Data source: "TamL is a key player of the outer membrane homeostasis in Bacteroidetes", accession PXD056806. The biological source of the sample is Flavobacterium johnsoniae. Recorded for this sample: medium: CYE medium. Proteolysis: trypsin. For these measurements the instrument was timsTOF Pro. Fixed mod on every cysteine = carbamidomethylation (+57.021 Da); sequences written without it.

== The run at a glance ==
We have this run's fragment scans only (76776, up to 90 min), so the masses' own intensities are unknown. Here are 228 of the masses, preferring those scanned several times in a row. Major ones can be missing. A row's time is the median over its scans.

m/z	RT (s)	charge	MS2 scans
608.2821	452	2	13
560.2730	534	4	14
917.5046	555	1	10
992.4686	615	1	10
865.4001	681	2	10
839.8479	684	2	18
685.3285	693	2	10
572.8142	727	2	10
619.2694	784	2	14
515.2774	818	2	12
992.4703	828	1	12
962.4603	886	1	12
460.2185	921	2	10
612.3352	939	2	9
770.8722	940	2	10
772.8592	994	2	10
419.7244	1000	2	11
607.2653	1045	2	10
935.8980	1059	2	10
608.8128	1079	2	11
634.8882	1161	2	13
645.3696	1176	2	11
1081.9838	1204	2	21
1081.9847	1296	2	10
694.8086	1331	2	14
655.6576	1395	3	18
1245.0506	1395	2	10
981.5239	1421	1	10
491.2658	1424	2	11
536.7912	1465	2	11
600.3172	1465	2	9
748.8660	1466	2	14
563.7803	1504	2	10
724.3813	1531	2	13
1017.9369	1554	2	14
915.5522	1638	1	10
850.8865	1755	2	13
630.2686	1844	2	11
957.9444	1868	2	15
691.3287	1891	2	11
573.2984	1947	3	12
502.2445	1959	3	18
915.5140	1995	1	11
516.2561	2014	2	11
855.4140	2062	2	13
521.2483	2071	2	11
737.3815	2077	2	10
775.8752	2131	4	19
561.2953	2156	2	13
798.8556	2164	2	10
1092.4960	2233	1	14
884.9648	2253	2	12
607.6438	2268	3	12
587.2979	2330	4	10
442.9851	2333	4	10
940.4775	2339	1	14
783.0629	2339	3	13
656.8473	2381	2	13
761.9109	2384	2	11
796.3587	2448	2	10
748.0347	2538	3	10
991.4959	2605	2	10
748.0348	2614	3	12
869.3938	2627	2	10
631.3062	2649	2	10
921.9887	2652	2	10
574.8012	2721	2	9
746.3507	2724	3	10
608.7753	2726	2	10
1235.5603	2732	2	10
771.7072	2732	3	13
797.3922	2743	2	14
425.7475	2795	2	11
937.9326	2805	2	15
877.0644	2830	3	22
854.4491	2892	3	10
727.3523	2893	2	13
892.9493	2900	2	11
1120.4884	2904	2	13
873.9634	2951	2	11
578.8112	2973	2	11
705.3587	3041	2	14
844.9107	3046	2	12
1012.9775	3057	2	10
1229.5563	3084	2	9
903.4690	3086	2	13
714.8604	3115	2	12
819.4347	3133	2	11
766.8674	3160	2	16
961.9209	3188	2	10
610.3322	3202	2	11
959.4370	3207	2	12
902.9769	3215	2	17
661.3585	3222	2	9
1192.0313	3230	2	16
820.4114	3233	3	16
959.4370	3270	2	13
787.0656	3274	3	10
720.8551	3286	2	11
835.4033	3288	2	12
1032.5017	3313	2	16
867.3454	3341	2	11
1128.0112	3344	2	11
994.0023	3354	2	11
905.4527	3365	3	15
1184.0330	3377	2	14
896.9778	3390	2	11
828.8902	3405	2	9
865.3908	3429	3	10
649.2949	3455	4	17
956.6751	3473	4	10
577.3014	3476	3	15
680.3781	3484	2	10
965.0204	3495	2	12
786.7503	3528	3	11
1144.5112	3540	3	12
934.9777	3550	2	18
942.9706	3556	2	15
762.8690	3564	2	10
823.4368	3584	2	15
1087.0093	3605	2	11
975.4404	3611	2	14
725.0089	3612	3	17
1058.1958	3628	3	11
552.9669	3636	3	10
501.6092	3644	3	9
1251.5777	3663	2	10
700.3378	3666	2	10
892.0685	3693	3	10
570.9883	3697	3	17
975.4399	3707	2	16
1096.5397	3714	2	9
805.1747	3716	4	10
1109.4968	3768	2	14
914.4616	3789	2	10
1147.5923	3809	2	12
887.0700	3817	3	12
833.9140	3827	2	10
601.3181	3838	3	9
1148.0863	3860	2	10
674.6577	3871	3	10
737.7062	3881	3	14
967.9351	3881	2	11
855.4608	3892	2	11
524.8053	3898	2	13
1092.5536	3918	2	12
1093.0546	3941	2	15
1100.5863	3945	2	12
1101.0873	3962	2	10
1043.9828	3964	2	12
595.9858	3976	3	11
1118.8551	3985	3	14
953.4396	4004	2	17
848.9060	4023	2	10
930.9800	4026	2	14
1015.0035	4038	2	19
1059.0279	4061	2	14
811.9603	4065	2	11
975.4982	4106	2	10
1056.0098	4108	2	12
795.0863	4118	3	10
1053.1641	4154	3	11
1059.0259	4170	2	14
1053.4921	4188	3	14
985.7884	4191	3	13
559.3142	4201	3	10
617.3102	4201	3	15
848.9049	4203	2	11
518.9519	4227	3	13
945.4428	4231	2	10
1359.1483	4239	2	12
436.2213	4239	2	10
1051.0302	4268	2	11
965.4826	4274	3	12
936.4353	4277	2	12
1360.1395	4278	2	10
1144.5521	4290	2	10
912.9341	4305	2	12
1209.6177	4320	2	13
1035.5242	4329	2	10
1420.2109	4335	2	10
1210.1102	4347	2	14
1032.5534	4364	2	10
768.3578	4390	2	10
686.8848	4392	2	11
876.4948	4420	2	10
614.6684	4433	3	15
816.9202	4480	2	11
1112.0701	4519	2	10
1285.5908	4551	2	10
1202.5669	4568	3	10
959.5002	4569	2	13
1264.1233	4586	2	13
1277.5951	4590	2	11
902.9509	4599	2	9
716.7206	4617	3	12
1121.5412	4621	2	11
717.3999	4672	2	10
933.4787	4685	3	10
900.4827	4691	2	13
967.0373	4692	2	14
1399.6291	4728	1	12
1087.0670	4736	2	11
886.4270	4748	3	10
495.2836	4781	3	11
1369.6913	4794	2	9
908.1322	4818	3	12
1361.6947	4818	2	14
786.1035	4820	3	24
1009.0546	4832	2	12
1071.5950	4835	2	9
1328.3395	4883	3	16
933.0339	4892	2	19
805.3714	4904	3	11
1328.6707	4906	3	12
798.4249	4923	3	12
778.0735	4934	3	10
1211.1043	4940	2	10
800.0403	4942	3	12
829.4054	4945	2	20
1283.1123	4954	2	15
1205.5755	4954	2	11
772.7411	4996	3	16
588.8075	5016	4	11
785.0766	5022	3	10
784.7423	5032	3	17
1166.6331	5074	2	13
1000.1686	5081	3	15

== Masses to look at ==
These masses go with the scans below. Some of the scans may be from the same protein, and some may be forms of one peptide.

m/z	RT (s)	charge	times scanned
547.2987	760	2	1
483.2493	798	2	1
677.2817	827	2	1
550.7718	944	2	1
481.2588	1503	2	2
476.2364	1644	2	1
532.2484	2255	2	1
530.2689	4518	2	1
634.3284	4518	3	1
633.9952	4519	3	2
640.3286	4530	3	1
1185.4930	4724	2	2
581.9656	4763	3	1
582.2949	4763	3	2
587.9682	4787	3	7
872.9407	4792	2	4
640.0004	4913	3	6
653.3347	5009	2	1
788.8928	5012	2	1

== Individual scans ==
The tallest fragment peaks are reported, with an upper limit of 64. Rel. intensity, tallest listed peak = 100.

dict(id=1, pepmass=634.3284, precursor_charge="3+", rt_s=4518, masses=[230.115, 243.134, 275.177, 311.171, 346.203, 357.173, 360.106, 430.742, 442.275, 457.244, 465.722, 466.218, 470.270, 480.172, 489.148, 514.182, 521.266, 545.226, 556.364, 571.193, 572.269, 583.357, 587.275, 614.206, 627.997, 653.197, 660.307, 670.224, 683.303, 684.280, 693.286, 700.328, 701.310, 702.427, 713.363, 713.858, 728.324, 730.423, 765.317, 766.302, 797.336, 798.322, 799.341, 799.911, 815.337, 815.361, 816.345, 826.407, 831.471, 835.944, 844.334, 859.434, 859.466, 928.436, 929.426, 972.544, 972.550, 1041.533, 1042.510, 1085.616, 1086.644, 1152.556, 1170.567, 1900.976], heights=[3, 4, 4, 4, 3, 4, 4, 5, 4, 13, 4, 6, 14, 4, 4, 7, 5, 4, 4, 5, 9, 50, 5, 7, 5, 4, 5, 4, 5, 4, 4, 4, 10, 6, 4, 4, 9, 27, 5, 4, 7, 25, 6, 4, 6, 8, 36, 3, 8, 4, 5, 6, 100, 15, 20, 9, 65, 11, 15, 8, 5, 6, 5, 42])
Candidate sequences:
* RALELFELIDEN(-nh3)EAAGK, 75%
* something else, 25%
Source protein: Ferritin (Fjoh_0690, A5FM49), if the peptide is right
What each peak is: 859.466 b7 | 972.550 b8 | 583.357 b5 | 816.345 y8 | 730.423 b6 | 798.322 y8-H2O | 929.426 y9 | 1042.510 y10 | 470.270 b4 | 457.244 y5-H2O | 701.310 y7 | 572.269 y6 | 831.471 a7 | 1085.616 b9 | 702.427 a6 | 683.303 y7-H2O | 684.280 y7-NH3 | 275.177 y3 | 713.858 b12++ | 442.275 a4 | 243.134 internal-LE | 346.203 y4

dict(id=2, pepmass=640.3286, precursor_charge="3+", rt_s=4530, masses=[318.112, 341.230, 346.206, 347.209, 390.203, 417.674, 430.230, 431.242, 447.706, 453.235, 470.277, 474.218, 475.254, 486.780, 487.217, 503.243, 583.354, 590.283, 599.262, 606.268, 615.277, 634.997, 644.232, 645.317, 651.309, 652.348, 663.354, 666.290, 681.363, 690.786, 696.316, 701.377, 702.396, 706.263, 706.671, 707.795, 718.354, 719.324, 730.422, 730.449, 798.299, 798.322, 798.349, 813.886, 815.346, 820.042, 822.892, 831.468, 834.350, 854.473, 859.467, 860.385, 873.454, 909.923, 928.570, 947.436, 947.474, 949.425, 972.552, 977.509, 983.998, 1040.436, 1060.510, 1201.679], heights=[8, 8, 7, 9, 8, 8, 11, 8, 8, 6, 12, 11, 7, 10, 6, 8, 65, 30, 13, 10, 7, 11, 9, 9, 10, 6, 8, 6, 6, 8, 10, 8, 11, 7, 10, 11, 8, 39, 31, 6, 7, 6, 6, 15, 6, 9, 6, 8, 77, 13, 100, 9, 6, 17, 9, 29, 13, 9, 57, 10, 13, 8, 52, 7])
Candidate sequences:
* RALELFELIDEN(deam)EAAGK, 98%
Source protein: Ferritin (Fjoh_0690, A5FM49)
What each peak is: 859.467 b7 | 834.350 y8 | 583.354 b5 | 972.552 b8 | 1060.510 y10 | 719.324 y7 | 730.422 b6 | 590.283 y6 | 947.436 y9 | 470.277 b4 | 430.230 b7++ | 474.218 y9++ | 486.780 b8++ | 831.468 a7 | 341.230 b3 | 390.203 internal-ELF | 417.674 y8++ | 475.254 y5 | 346.206 y4

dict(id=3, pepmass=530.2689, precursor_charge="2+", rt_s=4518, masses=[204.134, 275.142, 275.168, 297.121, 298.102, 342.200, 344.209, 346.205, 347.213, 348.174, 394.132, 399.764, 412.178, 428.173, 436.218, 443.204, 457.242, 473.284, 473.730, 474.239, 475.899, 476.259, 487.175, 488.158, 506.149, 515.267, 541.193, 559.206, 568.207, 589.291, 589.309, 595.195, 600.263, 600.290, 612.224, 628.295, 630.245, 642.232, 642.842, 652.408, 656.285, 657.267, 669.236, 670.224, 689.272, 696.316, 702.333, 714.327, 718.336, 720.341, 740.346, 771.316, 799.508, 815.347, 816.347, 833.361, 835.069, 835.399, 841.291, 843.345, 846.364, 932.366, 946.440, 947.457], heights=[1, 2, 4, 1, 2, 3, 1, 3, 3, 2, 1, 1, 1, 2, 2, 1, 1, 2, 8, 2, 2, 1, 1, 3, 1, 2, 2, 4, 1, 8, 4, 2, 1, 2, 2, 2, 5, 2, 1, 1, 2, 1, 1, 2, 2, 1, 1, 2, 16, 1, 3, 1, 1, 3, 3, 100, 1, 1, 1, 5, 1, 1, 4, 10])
Candidate sequences:
* LIDENEAAGK, 99%
Source protein: Ferritin (Fjoh_0690, A5FM49)
What each peak is: 833.361 y8 | 718.336 y7 | 473.730 y9++ | 589.291 y6 | 946.440 y9 | 275.168 y3 | 346.205 y4 | 342.200 b3 | 488.158 internal-DENE | 816.347 y8-NH3 | 815.347 y8-H2O | 714.327 b6 | 204.134 y2 | 457.242 y5-H2O | 696.316 b6-H2O

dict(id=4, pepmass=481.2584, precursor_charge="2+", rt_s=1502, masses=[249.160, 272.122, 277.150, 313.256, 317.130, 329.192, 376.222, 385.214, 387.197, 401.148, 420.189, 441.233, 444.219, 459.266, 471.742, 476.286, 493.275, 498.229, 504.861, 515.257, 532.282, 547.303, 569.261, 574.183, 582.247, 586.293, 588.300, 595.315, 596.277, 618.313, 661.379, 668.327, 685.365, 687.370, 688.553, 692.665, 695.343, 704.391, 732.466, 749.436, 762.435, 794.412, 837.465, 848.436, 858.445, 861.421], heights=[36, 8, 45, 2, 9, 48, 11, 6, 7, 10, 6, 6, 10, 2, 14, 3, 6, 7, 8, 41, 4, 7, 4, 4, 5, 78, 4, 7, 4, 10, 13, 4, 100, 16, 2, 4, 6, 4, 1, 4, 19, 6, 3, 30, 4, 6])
Candidate sequences:
* LYVAADGPR, 99%
Source protein: Nucleotide-diphospho-sugar transferase (SAMN05444388_105259, A0A1M5P715)
What each peak is: 685.365 y7 | 586.293 y6 | 329.192 y3 | 277.150 b2 | 515.257 y5 | 249.160 a2 | 376.222 b3 | 444.219 y4 | 498.229 y5-NH3 | 569.261 y6-NH3

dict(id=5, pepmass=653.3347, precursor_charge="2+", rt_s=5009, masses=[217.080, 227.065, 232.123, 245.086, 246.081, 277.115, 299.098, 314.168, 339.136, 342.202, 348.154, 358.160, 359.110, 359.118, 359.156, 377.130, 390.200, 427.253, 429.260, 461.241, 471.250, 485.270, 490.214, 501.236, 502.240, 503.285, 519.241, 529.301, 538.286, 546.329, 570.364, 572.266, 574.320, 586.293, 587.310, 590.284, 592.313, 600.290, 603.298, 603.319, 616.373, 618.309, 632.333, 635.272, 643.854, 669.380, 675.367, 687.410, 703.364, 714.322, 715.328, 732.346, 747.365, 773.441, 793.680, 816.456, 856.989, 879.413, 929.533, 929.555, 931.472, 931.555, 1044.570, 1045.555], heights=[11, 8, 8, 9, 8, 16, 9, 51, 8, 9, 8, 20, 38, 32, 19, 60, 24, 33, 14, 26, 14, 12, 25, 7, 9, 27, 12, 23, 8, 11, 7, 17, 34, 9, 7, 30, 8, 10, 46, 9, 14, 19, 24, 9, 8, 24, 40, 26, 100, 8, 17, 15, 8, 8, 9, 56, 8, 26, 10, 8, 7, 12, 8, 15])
Candidate sequences:
* ALELFELIDEN, 99%
Source protein: Ferritin (Fjoh_0690, A5FM49)
What each peak is: 703.364 b6 | 377.130 y3 | 816.456 b7 | 314.168 b3 | 603.298 y5 | 675.367 a6 | 574.320 b5 | 427.253 b4 | 359.118 y3-H2O | 503.285 internal-LELF | 879.413 y7 | 490.214 y4 | 390.200 internal-ELF | 358.160 internal-IDE | 715.328 y6-NH3 | 277.115 internal-FE | 732.346 y6 | 519.241 internal-ELFE | 546.329 a5 | 929.533 b8 | 342.202 internal-LID | 714.322 y6-H2O | 1044.570 b9

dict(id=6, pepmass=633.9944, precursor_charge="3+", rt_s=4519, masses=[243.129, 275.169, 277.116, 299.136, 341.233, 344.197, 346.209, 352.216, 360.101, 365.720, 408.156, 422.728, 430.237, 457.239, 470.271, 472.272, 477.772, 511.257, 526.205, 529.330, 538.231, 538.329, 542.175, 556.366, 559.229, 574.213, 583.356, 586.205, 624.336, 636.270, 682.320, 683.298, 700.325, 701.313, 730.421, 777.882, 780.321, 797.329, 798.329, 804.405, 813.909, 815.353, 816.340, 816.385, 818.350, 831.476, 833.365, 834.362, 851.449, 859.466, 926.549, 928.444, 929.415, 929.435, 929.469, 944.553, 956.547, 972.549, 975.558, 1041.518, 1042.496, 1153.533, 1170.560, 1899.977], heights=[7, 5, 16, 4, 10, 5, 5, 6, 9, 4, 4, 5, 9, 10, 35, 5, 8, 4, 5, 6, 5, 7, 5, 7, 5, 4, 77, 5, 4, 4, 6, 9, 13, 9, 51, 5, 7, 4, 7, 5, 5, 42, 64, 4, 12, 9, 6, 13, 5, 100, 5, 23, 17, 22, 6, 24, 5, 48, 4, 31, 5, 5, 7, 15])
Relative to scan 2, the neutral mass is about 19.00 Da lighter. Recurring here: that scan's b3, b4, b5, b6, b7, b7++, b8 and y4. Shifted by that mass: scan 2's y7 to 700.325, y8 to 815.353, y9 to 928.444, y10 to 1041.518.
Candidate sequences:
* RALELFELIDENE(-h2o)AAGK, 55%
* RALELFELIDE(-h2o)NEAAGK, 35%
* something else, 10%
These differ only in where the modification sits.
Source protein: Ferritin (Fjoh_0690, A5FM49)
What each peak is (first sequence): 859.466 b7 | 583.356 b5 | 730.421 b6 | 972.549 b8 | 815.353 y8 | 470.271 b4 | 1041.518 y10 | 944.553 a8 | 928.444 y9 | 277.116 internal-FE | 1899.977 parent | 700.325 y7 | 341.233 b3 | 457.239 y5 | 430.237 b7++ | 683.298 y7-NH3 | 831.476 a7 | 477.772 b8-H2O++ | 798.329 y8-NH3 | 1170.560 y11 | 682.320 y7-H2O | 1153.533 y11-NH3 | 346.209 y4 | 777.882 b13++ | 804.405 b14-H2O++ | 275.169 y3 | 365.720 b6++

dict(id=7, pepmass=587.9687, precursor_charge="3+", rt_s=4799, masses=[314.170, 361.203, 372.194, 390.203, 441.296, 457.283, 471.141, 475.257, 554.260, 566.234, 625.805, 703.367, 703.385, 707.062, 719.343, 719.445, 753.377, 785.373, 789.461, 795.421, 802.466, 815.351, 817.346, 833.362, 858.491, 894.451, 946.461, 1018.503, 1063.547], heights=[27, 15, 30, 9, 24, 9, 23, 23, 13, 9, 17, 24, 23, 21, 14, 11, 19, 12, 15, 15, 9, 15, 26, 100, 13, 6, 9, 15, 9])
Relative to scan 5, the neutral mass is about 456.23 Da heavier. The peaks in common include that scan's b3 and b6. Moved by the same mass: that scan's y3 to 833.362 (y8 here), y4 to 946.461 (y9 here).
Candidate sequences:
* ALELFELIDENEAAGK, 90%
Source protein: Ferritin (Fjoh_0690, A5FM49)
What each peak is: 833.362 y8 | 372.194 internal-ELF-H2O | 314.170 b3 | 703.367 b6 | 475.257 y5 | 815.351 y8-H2O | 946.461 y9 | 390.203 internal-ELF

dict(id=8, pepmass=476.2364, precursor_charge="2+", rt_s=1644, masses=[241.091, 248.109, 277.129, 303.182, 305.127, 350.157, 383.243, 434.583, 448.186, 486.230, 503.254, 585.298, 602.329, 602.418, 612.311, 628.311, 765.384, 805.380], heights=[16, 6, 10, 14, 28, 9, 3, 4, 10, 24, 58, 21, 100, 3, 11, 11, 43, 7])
Candidate sequences:
* WYVAEQR, 99%
Source protein: Ferritin (Fjoh_0690, A5FM49)
What each peak is: 602.329 y5 | 503.254 y4 | 765.384 y6 | 486.230 y4-NH3 | 585.298 y5-NH3 | 303.182 y2

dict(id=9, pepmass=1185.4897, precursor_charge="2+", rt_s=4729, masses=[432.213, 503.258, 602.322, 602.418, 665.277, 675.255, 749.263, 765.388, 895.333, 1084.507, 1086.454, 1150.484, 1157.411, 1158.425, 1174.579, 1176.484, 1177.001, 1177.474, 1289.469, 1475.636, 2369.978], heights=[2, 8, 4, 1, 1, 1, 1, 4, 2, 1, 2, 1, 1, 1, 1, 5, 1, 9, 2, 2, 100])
Compared with scan 8, the neutral mass is about 1418.51 Da heavier. The peaks in common include that scan's y4, y5 and y6.
Candidate sequences:
* AEN(deam)DYATEDFMMWYVAEQR, 80%
* something else, 20%
Source protein: Ferritin (Fjoh_0690, A5FM49), if the peptide is right
What each peak is: 503.258 y4 | 1176.484 parent-H2O++ | 602.322 y5 | 765.388 y6 | 432.213 y3 | 1475.636 y11 | 895.333 b8 | 1157.411 b10 | 1158.425 b10 13C | 749.263 b7-NH3

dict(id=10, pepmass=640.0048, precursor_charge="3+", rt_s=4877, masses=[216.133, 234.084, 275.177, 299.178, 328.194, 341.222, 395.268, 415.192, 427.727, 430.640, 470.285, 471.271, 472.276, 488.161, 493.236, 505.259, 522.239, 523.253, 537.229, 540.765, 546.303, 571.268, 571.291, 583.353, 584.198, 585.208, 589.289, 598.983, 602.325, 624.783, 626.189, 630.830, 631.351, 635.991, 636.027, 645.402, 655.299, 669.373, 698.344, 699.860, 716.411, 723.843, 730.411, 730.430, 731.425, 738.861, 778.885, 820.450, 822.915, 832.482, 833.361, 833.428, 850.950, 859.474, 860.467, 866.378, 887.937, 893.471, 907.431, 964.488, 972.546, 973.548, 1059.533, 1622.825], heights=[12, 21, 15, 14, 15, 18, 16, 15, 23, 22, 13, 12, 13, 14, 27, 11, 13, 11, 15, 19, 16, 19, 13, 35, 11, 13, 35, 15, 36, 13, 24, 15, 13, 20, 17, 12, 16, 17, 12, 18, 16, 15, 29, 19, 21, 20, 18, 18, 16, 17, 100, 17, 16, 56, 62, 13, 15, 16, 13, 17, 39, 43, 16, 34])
Relative to scan 2, the neutral mass is about 0.97 Da lighter. Shared peaks include scan 2's b5, b6, b7 and b8. Moved by the same mass: scan 2's y8 to 833.361, y10 to 1059.533.
Candidate sequences:
* RALELFELIDENEAAGK, 90%
Source protein: Ferritin (Fjoh_0690, A5FM49)
What each peak is: 833.361 y8 | 859.474 b7 | 973.548 b8 13C | 972.546 b8 | 583.353 b5 | 589.289 y6 | 730.430 b6 | 1059.533 y10 | 275.177 y3 | 488.161 internal-DENE | 571.291 y6-H2O

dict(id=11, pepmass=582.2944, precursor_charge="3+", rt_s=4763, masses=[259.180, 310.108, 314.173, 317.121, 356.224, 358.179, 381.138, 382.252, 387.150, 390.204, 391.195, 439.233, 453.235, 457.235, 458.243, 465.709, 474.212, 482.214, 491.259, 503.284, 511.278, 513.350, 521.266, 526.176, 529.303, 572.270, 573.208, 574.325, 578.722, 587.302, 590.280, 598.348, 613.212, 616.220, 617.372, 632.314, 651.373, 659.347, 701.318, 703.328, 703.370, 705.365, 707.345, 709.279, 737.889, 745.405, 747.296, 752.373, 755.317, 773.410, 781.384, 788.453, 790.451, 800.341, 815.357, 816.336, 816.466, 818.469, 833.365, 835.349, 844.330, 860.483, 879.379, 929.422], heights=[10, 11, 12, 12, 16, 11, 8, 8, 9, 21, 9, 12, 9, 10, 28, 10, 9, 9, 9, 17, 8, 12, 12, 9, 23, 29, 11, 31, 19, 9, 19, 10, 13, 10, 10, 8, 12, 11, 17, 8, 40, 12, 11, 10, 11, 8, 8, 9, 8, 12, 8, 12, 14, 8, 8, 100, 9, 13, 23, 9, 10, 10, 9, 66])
Candidate sequences:
* ALELFELIDEN(-nh3)EAAGK, 35%
* something else, 65%
Source protein: Ferritin (Fjoh_0690, A5FM49), if the peptide is right
What each peak is: 816.336 y8 | 929.422 y9 | 703.370 b6 | 574.325 b5 | 572.270 y6 | 390.204 internal-ELF | 701.318 y7 | 314.173 b3 | 788.453 a7 | 707.345 y13-H2O++ | 457.235 y5-H2O | 816.466 b7

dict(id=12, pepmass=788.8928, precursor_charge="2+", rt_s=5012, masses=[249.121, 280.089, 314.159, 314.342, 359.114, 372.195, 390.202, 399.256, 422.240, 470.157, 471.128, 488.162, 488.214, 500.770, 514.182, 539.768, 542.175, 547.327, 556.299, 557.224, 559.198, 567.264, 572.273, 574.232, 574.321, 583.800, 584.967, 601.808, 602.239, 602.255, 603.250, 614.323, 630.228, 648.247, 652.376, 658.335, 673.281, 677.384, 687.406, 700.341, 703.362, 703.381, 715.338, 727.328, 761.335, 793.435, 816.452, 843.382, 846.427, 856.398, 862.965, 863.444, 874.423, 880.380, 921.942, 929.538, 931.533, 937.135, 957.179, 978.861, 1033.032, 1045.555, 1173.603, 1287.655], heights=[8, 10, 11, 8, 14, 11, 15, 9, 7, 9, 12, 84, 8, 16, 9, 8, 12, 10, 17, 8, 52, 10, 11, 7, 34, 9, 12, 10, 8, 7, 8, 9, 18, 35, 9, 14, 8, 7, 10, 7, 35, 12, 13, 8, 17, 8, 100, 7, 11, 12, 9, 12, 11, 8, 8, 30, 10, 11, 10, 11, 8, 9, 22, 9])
Compared with scan 7, the neutral mass is about 185.11 Da lighter. Shared peaks include scan 7's b6. Shifted by that mass: that scan's y8 to 648.247 (y6 here), y9 to 761.335 (y7 here).
Candidate sequences:
* ALELFELIDENEAA, 90%
Source protein: Ferritin (Fjoh_0690, A5FM49)
What each peak is: 816.452 b7 | 488.162 internal-DENE | 648.247 y6 | 703.362 b6 | 574.321 b5 | 929.538 b8 | 1173.603 b10 | 630.228 y6-H2O | 761.335 y7 | 390.202 internal-ELF | 856.398 y8-H2O | 372.195 internal-ELF-H2O | 874.423 y8 | 1287.655 b11

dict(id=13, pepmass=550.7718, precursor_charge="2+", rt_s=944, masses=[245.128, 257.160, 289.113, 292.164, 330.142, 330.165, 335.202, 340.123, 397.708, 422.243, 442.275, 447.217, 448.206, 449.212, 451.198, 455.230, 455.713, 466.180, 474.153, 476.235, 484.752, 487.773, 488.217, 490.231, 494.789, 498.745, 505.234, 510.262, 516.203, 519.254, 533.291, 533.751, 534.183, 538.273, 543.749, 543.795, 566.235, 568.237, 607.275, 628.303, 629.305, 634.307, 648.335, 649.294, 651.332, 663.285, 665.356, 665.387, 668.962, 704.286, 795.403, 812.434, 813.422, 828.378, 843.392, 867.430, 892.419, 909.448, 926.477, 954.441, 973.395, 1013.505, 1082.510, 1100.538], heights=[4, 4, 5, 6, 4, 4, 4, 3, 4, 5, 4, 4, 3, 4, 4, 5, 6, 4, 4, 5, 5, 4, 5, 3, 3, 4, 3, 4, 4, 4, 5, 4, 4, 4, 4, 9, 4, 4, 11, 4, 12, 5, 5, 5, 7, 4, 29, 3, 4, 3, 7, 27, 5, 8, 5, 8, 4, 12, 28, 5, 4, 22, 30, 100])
Candidate sequences:
* SSNFDKFQK, 99%
Source protein: Cell division protein FtsX (ftsX, A5FMG4)
What each peak is: 1100.538 parent | 665.356 y5 | 926.477 y7 | 812.434 y6 | 1013.505 y8 | 909.448 y7-NH3 | 795.403 y6-NH3 | 289.113 b3 | 954.441 b8 | 455.230 y7-NH3++ | 422.243 y3 | 648.335 y5-NH3 | 519.254 internal-DKFQ | 534.183 b5-NH3 | 257.160 y2-H2O | 498.745 y8-NH3++ | 397.708 y6-H2O++

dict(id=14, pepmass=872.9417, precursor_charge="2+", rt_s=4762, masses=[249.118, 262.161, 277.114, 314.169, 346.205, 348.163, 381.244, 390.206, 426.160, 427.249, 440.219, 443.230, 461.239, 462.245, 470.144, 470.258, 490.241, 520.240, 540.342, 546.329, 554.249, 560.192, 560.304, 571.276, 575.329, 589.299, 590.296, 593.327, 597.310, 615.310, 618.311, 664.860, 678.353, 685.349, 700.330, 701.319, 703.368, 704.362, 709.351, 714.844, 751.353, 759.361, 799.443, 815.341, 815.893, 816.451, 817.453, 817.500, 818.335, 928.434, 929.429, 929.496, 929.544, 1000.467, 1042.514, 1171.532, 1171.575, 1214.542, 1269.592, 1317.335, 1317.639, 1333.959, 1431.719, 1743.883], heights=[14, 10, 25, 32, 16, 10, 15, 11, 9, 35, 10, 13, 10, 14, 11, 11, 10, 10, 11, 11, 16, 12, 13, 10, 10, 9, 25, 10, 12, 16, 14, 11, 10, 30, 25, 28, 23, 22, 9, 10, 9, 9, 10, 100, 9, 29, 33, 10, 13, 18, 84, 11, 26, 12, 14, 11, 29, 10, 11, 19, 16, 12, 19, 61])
Against scan 7, the neutral mass is about 17.02 Da lighter. The peaks in common include scan 7's b3 and b6. Shifted by that mass: scan 7's y9 to 929.429.
Candidate sequences:
* ALELFELIDEN(-nh3)EAAGK, 55%
* something else, 45%
Source protein: Ferritin (Fjoh_0690, A5FM49), if the peptide is right
What each peak is: 929.429 y9 | 427.249 b4 | 314.169 b3 | 685.349 b6-H2O | 816.451 b7 | 701.319 y7 | 929.544 b8 | 703.368 b6 | 1431.719 y13 | 346.205 y4 | 554.249 y6-H2O | 1042.514 y10 | 1171.532 y11 | 390.206 internal-ELF

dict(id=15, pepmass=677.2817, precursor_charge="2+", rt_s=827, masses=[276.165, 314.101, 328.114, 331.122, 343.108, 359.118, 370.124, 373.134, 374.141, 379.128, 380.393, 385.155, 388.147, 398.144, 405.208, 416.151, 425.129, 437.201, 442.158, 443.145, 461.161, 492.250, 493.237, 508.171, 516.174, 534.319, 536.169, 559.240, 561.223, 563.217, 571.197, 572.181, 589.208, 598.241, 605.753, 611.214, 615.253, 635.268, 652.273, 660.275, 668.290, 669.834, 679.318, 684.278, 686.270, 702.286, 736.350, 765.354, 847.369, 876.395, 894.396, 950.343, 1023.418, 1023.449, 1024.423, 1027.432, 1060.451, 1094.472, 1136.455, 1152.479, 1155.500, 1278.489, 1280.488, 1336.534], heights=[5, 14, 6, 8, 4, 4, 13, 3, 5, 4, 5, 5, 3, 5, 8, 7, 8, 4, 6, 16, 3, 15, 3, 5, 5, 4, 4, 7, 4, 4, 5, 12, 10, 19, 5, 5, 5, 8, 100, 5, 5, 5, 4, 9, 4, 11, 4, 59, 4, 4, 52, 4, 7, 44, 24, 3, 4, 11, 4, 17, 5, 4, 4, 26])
Candidate sequences:
* SNEEELCSETR, 99%
Source protein: Nucleotide-diphospho-sugar transferase (SAMN05444388_105259, A0A1M5P715)
What each peak is: 652.273 y5 | 765.354 y6 | 894.396 y7 | 1152.479 y9 | 314.101 b3-NH3 | 572.181 b5-NH3 | 702.286 b6 | 589.208 b5 | 684.278 b6-H2O | 331.122 b3 | 405.208 y3 | 442.158 b4-H2O | 276.165 y2 | 571.197 b5-H2O | 373.134 internal-NEE

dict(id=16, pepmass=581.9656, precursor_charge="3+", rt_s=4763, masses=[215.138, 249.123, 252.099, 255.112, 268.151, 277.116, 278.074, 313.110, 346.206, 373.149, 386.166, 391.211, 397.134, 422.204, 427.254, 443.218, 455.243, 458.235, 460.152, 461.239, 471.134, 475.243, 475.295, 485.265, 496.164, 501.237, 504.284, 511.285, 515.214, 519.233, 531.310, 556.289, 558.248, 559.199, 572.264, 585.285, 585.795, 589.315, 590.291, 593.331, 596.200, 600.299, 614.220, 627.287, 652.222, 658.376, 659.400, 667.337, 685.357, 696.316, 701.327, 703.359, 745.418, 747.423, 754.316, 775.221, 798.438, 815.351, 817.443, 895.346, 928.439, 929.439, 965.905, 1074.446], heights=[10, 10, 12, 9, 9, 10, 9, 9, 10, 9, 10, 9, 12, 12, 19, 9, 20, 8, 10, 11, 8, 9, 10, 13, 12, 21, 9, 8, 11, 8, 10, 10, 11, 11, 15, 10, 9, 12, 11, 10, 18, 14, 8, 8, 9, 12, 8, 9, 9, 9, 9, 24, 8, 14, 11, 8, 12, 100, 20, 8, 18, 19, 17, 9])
Candidate sequences:
* ALELFELID(-h2o)ENEAAGK, 20%
* ALELFELIDE(-h2o)NEAAGK, 20%
* something else, 60%
These differ only in where the modification sits.
Source protein: Ferritin (Fjoh_0690, A5FM49), if the peptide is right
What each peak is (first sequence): 815.351 y8 | 703.359 b6 | 427.254 b4 | 929.439 y9 13C | 928.439 y9 | 572.264 y6-NH3 | 798.438 b7-H2O | 386.166 internal-NEAA | 346.206 y4 | 685.357 b6-H2O | 585.795 y11++ | 475.243 y5

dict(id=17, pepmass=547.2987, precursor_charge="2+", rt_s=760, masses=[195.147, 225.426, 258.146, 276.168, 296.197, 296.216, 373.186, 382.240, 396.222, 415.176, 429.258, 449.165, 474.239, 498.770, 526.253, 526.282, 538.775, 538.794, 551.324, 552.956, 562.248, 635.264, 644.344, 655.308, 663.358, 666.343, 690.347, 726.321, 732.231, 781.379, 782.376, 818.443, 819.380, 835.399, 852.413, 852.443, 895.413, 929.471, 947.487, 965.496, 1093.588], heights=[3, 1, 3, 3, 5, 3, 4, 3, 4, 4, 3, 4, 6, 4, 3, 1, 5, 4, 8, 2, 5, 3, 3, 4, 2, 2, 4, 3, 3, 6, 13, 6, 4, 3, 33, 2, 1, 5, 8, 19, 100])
Candidate sequences:
* KLADDFKEK, 99%
Source protein: Cell division protein FtsX (ftsX, A5FMG4)
What each peak is: 1093.588 parent | 852.413 y7 | 965.496 y8 | 551.324 y4 | 947.487 b8 | 474.239 b8++ | 781.379 y6 | 818.443 b7 | 929.471 b8-H2O | 296.197 b3-NH3 | 449.165 internal-ADDF | 690.347 b6 | 538.794 parent-NH3++ | 835.399 y7-NH3 | 258.146 y2-H2O | 276.168 y4++ | 526.253 b5-NH3 | 666.343 y5

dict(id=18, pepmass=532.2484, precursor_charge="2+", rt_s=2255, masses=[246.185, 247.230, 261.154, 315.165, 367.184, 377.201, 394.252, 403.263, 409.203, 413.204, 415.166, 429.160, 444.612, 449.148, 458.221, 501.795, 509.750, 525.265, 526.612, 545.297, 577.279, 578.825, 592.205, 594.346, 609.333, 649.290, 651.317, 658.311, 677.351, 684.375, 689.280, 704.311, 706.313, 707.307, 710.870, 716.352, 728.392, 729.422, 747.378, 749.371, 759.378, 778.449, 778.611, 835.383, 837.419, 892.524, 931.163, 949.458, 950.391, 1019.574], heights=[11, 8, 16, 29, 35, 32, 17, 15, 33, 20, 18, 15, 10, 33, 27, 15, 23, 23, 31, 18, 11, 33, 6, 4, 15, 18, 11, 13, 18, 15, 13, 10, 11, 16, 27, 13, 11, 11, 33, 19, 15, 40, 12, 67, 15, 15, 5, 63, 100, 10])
Candidate sequences:
* IDWNCEVK, 98%
Source protein: Nucleotide-diphospho-sugar transferase (SAMN05444388_105259, A0A1M5P715)
What each peak is: 950.391 y7 | 835.383 y6 | 649.290 y5 | 689.280 b5 | 246.185 y2

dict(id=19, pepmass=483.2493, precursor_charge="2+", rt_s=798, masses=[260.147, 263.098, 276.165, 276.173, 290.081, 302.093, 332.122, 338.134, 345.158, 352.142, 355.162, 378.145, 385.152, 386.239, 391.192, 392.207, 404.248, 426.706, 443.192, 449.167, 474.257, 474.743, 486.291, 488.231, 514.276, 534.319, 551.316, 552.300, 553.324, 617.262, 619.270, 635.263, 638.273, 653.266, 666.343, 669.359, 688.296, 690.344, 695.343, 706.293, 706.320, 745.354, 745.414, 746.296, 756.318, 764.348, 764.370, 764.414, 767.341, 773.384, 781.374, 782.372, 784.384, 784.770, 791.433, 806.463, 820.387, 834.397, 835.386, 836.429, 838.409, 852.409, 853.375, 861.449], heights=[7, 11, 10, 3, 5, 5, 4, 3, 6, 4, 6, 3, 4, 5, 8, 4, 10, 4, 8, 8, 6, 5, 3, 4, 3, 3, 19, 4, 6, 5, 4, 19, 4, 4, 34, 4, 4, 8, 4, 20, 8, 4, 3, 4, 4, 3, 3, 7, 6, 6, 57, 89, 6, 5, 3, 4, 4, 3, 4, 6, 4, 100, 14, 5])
Against scan 17, the neutral mass is about 128.10 Da lighter. Recurring here: that scan's y4, y4++, y5, y6 and y7. Shifted by that mass: that scan's b7 to 690.344 (b6 here).
Candidate sequences:
* LADDFKEK, 99%
Source protein: Cell division protein FtsX (ftsX, A5FMG4)
What each peak is: 852.409 y7 | 781.374 y6 | 666.343 y5 | 551.316 y4 | 276.165 y4++ | 404.248 y3 | 690.344 b6 | 391.192 y6++ | 449.167 internal-ADDF | 386.239 y3-H2O | 474.743 parent-NH3++ | 426.706 y7++ | 835.386 y7-NH3 | 764.348 y6-NH3 | 834.397 y7-H2O

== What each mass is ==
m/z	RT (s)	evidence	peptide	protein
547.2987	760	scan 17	KLADDFKEK	ftsX
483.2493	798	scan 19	LADDFKEK	ftsX
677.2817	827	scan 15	SNEEELCSETR	Nucleotide-diphospho-sugar transferase (A0A1M5P715)
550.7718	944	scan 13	SSNFDKFQK	ftsX
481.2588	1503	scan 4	LYVAADGPR	Nucleotide-diphospho-sugar transferase (A0A1M5P715)
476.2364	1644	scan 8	WYVAEQR	Ferritin (A5FM49)
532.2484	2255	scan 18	IDWNCEVK	Nucleotide-diphospho-sugar transferase (A0A1M5P715)
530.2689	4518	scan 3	LIDENEAAGK	Ferritin (A5FM49)
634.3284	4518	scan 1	RALELFELIDEN(-nh3)EAAGK (uncertain)	Ferritin (A5FM49), if the peptide is right
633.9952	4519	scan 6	RALELFELIDENE(-h2o)AAGK (site uncertain)	Ferritin (A5FM49)
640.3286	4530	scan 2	RALELFELIDEN(deam)EAAGK	Ferritin (A5FM49)
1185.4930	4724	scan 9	AEN(deam)DYATEDFMMWYVAEQR (uncertain)	Ferritin (A5FM49), if the peptide is right
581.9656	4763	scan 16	ALELFELID(-h2o)ENEAAGK (only a guess)	Ferritin (A5FM49), if the peptide is right
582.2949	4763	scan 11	ALELFELIDEN(-nh3)EAAGK (only a guess)	Ferritin (A5FM49), if the peptide is right
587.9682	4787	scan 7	ALELFELIDENEAAGK	Ferritin (A5FM49)
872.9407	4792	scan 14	ALELFELIDEN(-nh3)EAAGK (uncertain)	Ferritin (A5FM49), if the peptide is right
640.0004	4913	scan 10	RALELFELIDENEAAGK	Ferritin (A5FM49)
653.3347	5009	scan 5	ALELFELIDEN	Ferritin (A5FM49)
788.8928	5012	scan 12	ALELFELIDENEAA	Ferritin (A5FM49)

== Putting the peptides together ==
- Scans 2, 3, 5, 6, 7, 8, 10 and 12: 6 peptides of Ferritin (Fjoh_0690, A5FM49). These scans cover residues 131-137 and 145-161 of its 172 residues. Scans 1, 9, 11, 14 and 16 may belong here too.
- Scans 4, 15 and 18: 3 peptides of Nucleotide-diphospho-sugar transferase (SAMN05444388_105259, A0A1M5P715). These scans cover residues 36-44, 48-58 and 64-71 of its 308 residues.
- Scans 13, 17 and 19: 3 peptides of Cell division protein FtsX (ftsX, A5FMG4). These scans cover residues 2-10 and 43-51 of its 291 residues.